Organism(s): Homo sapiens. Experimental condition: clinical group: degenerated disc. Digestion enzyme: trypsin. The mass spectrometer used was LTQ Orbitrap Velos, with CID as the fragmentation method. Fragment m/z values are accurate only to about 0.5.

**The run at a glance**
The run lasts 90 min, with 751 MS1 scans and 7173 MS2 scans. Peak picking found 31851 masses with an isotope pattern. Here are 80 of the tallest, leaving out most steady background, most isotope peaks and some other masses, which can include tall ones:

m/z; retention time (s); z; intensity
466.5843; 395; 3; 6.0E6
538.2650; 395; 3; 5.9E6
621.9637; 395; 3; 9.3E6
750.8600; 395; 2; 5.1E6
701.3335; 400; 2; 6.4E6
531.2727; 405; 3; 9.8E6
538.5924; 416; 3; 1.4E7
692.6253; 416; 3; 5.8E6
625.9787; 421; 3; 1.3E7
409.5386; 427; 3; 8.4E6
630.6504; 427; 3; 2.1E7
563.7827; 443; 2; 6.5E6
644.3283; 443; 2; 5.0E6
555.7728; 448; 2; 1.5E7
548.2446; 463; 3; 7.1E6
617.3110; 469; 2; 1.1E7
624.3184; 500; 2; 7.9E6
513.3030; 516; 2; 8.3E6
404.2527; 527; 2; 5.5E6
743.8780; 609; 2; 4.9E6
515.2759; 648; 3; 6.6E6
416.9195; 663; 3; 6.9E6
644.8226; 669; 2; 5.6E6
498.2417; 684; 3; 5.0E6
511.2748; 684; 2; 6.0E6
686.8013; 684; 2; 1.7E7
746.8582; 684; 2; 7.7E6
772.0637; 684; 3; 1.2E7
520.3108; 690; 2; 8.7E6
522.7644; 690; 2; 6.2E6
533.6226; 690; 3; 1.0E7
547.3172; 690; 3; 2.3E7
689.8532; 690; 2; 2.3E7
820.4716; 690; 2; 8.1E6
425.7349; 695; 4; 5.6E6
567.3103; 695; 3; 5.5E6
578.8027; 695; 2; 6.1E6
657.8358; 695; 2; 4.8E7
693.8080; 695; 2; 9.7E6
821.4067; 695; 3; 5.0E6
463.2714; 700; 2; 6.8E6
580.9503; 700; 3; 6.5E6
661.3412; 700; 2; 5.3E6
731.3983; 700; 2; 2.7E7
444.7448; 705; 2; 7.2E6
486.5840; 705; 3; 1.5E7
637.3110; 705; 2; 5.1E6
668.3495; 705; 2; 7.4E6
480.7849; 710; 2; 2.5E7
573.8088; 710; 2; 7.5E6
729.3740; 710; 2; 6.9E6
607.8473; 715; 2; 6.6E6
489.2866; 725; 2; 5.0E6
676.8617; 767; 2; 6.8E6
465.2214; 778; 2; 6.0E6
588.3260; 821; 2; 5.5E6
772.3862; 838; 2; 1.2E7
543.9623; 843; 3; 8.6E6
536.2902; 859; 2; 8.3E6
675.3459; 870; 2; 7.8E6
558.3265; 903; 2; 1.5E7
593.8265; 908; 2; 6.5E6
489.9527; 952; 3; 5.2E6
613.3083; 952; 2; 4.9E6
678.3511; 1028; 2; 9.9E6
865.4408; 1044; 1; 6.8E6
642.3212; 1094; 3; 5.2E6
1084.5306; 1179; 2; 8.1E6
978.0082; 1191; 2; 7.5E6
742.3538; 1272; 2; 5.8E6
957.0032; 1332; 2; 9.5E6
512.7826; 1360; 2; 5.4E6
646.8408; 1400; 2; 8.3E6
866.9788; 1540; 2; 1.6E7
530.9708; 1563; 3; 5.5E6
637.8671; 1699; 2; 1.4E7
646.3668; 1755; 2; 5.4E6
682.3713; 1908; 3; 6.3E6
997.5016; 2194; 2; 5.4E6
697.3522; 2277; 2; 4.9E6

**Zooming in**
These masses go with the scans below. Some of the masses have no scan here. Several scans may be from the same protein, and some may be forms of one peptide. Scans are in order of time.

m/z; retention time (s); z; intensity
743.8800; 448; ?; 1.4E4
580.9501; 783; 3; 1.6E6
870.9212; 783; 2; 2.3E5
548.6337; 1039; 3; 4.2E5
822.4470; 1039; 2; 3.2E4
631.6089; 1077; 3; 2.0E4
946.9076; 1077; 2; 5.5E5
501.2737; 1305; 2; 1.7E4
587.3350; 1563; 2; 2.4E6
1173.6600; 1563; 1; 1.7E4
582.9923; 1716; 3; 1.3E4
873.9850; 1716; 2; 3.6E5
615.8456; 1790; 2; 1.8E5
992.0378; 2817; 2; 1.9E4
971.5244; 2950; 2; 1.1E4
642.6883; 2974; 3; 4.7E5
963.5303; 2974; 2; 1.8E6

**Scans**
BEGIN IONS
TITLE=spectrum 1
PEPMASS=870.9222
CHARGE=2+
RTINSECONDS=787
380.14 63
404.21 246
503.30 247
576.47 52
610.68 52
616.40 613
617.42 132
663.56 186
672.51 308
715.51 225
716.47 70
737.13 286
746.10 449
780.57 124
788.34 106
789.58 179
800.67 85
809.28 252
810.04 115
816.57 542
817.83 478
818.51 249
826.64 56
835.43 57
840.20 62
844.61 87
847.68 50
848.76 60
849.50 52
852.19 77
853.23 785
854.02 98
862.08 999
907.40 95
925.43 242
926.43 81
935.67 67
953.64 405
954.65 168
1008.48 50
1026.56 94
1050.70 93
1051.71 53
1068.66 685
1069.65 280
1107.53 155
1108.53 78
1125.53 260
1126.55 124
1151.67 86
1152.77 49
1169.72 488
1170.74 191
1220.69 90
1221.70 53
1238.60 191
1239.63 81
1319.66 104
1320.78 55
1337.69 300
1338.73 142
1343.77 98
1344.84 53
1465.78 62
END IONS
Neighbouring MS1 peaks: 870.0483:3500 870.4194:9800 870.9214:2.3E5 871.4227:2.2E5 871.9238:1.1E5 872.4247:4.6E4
Annotation:
b_3-H2O 380.14
y_3 404.21
y_4 503.30
y_10-H2O^2+ 576.47
y_5 616.40
y_5 iso1 617.42
y_11-H2O^2+ 663.56
y_11^2+ 672.51
y_6 715.51
y_6 iso1 716.47
y_12^2+ 746.10
y_13-H2O^2+ 780.57
b_6 788.34
y_13^2+ 789.58
y_7 816.57
parent-H2O^2+ 862.08
b_7-H2O 907.40
b_7 925.43
b_7 iso1 926.43
y_8-H2O 935.67
y_8 953.64
y_8 iso1 954.65
b_8-H2O 1008.48
b_8 1026.56
y_9-H2O 1050.70
y_9 1068.66
y_9 iso1 1069.65
b_9-H2O 1107.53
b_9 1125.53
b_9 iso1 1126.55
y_10-H2O 1151.67
y_10-H2O iso1 1152.77
y_10 1169.72
y_10 iso1 1170.74
b_10-H2O 1220.69
b_10-H2O iso1 1221.70
b_10 1238.60
b_10 iso1 1239.63
b_11-H2O 1319.66
b_11-H2O iso1 1320.78
b_11 1337.69
b_11 iso1 1338.73
y_11 1343.77
y_11 iso1 1344.84
b_12 1465.78
Ranking:
- YSFC[Propionamide]TDHTVLVQTR - 90%

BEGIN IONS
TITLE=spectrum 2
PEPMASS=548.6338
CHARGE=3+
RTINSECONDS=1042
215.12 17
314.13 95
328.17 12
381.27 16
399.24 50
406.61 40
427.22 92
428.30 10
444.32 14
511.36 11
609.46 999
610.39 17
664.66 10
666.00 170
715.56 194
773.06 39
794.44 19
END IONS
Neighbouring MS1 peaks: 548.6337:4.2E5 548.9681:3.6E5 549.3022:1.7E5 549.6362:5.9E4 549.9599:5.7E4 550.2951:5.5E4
Annotation:
b_2 215.12
b_3 314.13
a_4 399.24
y_11^3+ 406.61
b_4 427.22
b_4 iso1 428.30
y_11^2+ 609.46
y_12^2+ 666.00
y_13^2+ 715.56
y_14^2+ 773.06
y_7 794.44
Ranking:
- VDVIPVNLPGE[Methyl]HGQR - 85%

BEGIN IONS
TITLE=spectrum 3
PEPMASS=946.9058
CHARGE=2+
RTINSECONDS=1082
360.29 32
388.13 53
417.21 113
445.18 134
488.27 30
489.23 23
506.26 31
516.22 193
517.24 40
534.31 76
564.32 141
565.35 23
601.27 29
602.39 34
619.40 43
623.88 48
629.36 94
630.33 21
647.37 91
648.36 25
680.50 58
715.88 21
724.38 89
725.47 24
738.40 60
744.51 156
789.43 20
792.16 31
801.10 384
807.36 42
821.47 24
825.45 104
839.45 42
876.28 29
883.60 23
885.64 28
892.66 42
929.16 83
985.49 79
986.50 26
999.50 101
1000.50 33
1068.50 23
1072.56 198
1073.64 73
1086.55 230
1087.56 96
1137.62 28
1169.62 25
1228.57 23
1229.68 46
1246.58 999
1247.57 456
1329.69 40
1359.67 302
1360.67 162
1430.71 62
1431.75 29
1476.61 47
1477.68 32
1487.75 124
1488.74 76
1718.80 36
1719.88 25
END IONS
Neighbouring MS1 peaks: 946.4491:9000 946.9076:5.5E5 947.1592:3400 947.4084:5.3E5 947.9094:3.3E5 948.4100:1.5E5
Annotation:
y_3 360.29
b_3-H2O 388.13
y_4 417.21
b_4-H2O 445.18
a_5 506.26
b_5-H2O 516.22
b_5-H2O iso1 517.24
b_5 534.31
y_5 564.32
y_5 iso1 565.35
a_6 619.40
y_10^2+ 623.88
b_6-H2O 629.36
b_6-H2O iso1 630.33
b_6 647.37
b_6 iso1 648.36
y_11^2+ 680.50
y_12^2+ 715.88
y_6 724.38
y_6 iso1 725.47
y_13^2+ 744.51
y_14^2+ 801.10
y_7-H2O 807.36
b_7 821.47
y_7 825.45
y_8 985.49
y_8 iso1 986.50
b_9 1068.50
y_9 1072.56
y_9 iso1 1073.64
b_10 1169.62
y_10-H2O 1228.57
y_10 1246.58
y_10 iso1 1247.57
b_11 1329.69
y_11 1359.67
y_11 iso1 1360.67
y_12 1430.71
y_12 iso1 1431.75
b_12 1476.61
b_12 iso1 1477.68
y_13 1487.75
y_13 iso1 1488.74
b_15 1718.80
b_15 iso1 1719.88
Ranking:
- EYLGAIC[Propionamide]SC[Carbamidomethyl]TC[Carbamidomethyl]FGGQR - 90%

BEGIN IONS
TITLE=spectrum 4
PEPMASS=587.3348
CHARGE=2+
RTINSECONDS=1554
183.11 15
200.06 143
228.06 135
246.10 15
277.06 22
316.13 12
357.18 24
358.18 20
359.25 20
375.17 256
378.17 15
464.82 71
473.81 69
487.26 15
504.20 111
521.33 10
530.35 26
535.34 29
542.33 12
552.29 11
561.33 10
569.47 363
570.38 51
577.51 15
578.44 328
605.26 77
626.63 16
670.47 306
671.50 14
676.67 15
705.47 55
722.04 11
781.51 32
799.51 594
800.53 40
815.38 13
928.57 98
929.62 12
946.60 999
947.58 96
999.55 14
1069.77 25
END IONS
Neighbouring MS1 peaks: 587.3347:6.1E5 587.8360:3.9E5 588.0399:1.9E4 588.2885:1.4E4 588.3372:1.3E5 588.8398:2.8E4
Annotation:
a_2 200.06
b_2 228.06
b_3-H2O 357.18
y_3 359.25
b_3 375.17
y_8^2+ 473.81
b_4-NH3 487.26
b_4 504.20
y_9^2+ 530.35
y_5 569.47
y_5 iso1 570.38
parent-H2O^2+ 578.44
b_5 605.26
y_6 670.47
y_6 iso1 671.50
y_7-H2O 781.51
y_7 799.51
y_7 iso1 800.53
b_8 928.57
y_8 946.60
y_8 iso1 947.58
b_9 999.55
Ranking:
- NLFETPILAR - 99%

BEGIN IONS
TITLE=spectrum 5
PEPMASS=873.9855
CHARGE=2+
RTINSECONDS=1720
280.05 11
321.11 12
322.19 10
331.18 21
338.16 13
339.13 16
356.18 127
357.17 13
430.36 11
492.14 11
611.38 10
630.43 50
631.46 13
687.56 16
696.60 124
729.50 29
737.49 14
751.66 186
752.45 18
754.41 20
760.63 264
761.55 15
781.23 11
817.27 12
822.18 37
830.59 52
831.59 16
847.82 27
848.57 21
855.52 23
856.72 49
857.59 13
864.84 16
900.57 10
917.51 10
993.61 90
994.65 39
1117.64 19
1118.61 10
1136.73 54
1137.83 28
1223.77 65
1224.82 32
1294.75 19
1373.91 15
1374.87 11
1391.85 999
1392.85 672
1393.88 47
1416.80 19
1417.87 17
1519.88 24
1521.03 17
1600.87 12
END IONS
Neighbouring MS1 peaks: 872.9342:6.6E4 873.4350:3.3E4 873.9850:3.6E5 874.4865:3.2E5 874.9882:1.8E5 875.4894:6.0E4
Annotation:
y_3 331.18
b_3 356.18
b_3 iso1 357.17
y_4 430.36
y_6 630.43
y_6 iso1 631.46
y_13^2+ 696.60
y_7 729.50
y_14-H2O^2+ 751.66
b_7 754.41
y_14^2+ 760.63
y_8 830.59
y_8 iso1 831.59
b_8 917.51
y_9 993.61
y_9 iso1 994.65
y_10 1136.73
y_10 iso1 1137.83
y_11 1223.77
y_11 iso1 1224.82
y_13 1391.85
y_13 iso1 1392.85
b_13 1416.80
b_13 iso1 1417.87
y_14 1519.88
y_14 iso1 1521.03
b_15 1600.87
Ranking:
- NLQPASE[Methyl]YTVSLVAIK - 90%

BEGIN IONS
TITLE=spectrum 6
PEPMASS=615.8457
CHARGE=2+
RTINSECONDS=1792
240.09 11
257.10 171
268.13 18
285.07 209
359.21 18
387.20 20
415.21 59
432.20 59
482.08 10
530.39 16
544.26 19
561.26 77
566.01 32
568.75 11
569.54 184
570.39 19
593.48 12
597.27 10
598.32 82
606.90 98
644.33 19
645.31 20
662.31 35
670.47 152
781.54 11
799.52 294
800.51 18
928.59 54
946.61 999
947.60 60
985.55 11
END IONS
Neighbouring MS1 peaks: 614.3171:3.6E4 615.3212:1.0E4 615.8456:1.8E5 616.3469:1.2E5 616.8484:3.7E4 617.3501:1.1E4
Relative to scan 4, the neutral mass is about 57.02 Da heavier. The peaks in common include scan 4's y_5, y_6, y_7 and y_8. Moved by the same mass: scan 4's b_2 to 285.07, b_3 to 432.20, b_4 to 561.26, b_5 to 662.31, b_8 to 985.55.
Annotation:
a_2 257.10
b_2 285.07
b_3-NH3 415.21
b_3 432.20
b_4 561.26
y_5 569.54
y_5 iso1 570.39
parent-H2O^2+ 606.90
b_5 662.31
y_6 670.47
y_7 799.52
y_7 iso1 800.51
y_8-H2O 928.59
y_8 946.61
y_8 iso1 947.60
b_8 985.55
Ranking:
- [Carbamidomethyl]-NLFETPILAR - 70%

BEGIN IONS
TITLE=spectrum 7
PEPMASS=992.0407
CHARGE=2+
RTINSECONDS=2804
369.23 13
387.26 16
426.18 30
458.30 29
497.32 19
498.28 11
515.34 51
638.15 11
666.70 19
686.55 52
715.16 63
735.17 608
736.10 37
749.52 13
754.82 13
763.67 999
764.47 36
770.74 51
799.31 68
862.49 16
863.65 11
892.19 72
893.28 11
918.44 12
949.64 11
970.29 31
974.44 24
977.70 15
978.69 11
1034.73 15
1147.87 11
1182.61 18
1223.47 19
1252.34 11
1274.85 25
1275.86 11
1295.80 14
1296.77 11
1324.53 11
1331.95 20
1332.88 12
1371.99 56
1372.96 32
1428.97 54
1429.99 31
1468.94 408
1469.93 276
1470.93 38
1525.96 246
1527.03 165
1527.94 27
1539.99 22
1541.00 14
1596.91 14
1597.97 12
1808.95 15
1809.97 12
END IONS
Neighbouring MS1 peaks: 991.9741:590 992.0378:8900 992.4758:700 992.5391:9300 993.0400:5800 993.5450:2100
Annotation:
b_3-H2O 426.18
b_4 515.34
y_12^2+ 686.55
y_13^2+ 735.17
y_14^2+ 770.74
y_11 1274.85
y_11 iso1 1275.86
y_12 1371.99
y_12 iso1 1372.96
y_13 1468.94
y_13 iso1 1469.93
y_14 1539.99
y_14 iso1 1541.00
b_14 1596.91
b_14 iso1 1597.97
Ranking:
- [Carbamidomethyl]-VTWAPPPSIDLTNFLVR - 75%

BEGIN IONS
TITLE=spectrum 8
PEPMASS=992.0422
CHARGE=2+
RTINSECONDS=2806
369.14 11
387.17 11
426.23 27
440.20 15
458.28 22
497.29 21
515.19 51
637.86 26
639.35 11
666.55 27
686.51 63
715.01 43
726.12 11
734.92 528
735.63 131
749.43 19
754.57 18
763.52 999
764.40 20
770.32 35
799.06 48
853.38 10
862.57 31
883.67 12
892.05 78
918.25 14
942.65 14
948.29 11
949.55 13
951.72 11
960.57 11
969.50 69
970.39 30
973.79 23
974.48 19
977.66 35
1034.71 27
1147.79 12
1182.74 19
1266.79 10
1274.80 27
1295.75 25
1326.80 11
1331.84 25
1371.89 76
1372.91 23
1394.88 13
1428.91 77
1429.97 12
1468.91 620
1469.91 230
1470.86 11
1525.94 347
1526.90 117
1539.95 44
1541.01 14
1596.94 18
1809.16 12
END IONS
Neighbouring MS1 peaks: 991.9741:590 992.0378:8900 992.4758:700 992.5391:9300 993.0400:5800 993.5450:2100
Annotation:
b_3-H2O 426.23
b_4-H2O 497.29
y_11^2+ 637.86
y_12^2+ 686.51
y_13^2+ 734.92
y_7 862.57
y_8 977.66
y_11 1274.80
y_12 1371.89
y_12 iso1 1372.91
y_13 1468.91
y_13 iso1 1469.91
y_14 1539.95
y_14 iso1 1541.01
b_14 1596.94
Ranking:
- [Carbamidomethyl]-VTWAPPPSIDLTNFLVR - 50%
- VTWAPPPSID[Carbamidomethyl]LTNFLVR - 15%
Localization is not certain.

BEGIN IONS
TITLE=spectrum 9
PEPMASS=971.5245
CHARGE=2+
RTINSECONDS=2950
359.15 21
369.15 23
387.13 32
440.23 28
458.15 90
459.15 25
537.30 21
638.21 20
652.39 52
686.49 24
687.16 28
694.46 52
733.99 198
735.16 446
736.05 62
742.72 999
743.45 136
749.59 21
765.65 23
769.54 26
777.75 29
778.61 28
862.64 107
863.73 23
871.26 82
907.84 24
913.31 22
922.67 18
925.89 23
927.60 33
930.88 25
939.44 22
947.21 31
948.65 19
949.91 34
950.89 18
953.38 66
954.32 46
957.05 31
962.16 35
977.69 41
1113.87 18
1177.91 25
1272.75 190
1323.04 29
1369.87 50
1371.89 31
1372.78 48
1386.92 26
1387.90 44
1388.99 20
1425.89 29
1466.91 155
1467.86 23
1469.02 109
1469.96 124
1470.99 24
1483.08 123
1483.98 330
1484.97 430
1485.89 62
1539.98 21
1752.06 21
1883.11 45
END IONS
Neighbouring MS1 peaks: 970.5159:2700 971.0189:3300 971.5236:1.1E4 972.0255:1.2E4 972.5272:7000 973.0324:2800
Annotation: nothing assigned
Ranking: no peptide assigned

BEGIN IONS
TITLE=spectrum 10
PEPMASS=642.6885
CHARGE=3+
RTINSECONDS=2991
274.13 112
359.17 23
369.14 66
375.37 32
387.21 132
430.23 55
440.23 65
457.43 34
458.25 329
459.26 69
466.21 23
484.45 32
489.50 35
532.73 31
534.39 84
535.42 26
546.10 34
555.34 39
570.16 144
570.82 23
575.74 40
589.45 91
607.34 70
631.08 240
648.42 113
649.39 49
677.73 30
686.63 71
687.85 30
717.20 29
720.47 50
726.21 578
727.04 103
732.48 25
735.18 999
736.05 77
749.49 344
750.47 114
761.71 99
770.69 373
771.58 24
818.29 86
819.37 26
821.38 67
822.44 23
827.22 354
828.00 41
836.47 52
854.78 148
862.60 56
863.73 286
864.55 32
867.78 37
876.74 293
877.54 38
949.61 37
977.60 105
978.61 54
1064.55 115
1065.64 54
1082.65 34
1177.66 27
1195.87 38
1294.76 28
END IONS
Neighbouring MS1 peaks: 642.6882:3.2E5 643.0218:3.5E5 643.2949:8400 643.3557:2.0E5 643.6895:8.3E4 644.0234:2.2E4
Annotation:
y_2 274.13
a_3 359.17
b_3 or y_3 387.21
a_4 430.23
b_4-H2O 440.23
b_4 458.25
b_4 iso1 459.26
y_8^2+ 489.50
y_4 534.39
y_4 iso1 535.42
b_5 555.34
b_11^2+ or y_10^2+ 589.45
b_12-H2O^2+ 631.08
y_5 648.42
y_5 iso1 649.39
y_12^2+ 686.63
y_13^2+ 735.18
y_6 749.49
y_6 iso1 750.47
b_14-H2O^2+ or y_14-H2O^2+ 761.71
y_14^2+ or b_14^2+ 770.69
b_15^2+ 827.22
b_8 836.47
y_7 862.60
y_15^2+ 863.73
b_16^2+ 876.74
b_9 949.61
y_8 977.60
y_8 iso1 978.61
b_10 1064.55
b_10 iso1 1065.64
Ranking:
- VTWAPPPSIDLTNFLVR - 99%

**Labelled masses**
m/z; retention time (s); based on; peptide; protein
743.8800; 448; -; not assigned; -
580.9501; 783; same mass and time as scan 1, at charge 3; YSFC[Propionamide]TDHTVLVQTR; FN1
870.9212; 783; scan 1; YSFC[Propionamide]TDHTVLVQTR; FN1
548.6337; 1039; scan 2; VDVIPVNLPGE[Methyl]HGQR; FN1
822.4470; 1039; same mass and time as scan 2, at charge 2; VDVIPVNLPGE[Methyl]HGQR; FN1
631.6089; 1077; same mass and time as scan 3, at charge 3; EYLGAIC[Propionamide]SC[Carbamidomethyl]TC[Carbamidomethyl]FGGQR; FN1
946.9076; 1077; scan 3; EYLGAIC[Propionamide]SC[Carbamidomethyl]TC[Carbamidomethyl]FGGQR; FN1
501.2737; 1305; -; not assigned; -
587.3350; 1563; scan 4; NLFETPILAR; MFGE8
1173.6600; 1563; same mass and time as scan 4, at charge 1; NLFETPILAR; MFGE8
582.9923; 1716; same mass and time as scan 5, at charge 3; NLQPASE[Methyl]YTVSLVAIK; FN1
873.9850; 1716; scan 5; NLQPASE[Methyl]YTVSLVAIK; FN1
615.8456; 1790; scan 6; [Carbamidomethyl]-NLFETPILAR (uncertain); MFGE8, if the peptide is right
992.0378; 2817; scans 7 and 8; [Carbamidomethyl]-VTWAPPPSIDLTNFLVR (uncertain); FN1, if the peptide is right
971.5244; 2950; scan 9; not assigned; -
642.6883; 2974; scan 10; VTWAPPPSIDLTNFLVR; FN1
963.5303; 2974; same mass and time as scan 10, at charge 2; VTWAPPPSIDLTNFLVR; FN1

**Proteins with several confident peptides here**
- Scans 1, 2, 3, 5 and 10: 5 peptides of Fibronectin (FN1, P02751). These scans cover residues 398-411, 939-953, 1055-1070, 1376-1392 and 2402-2417 of its 2477 residues. Scans 7 and 8 may belong here too.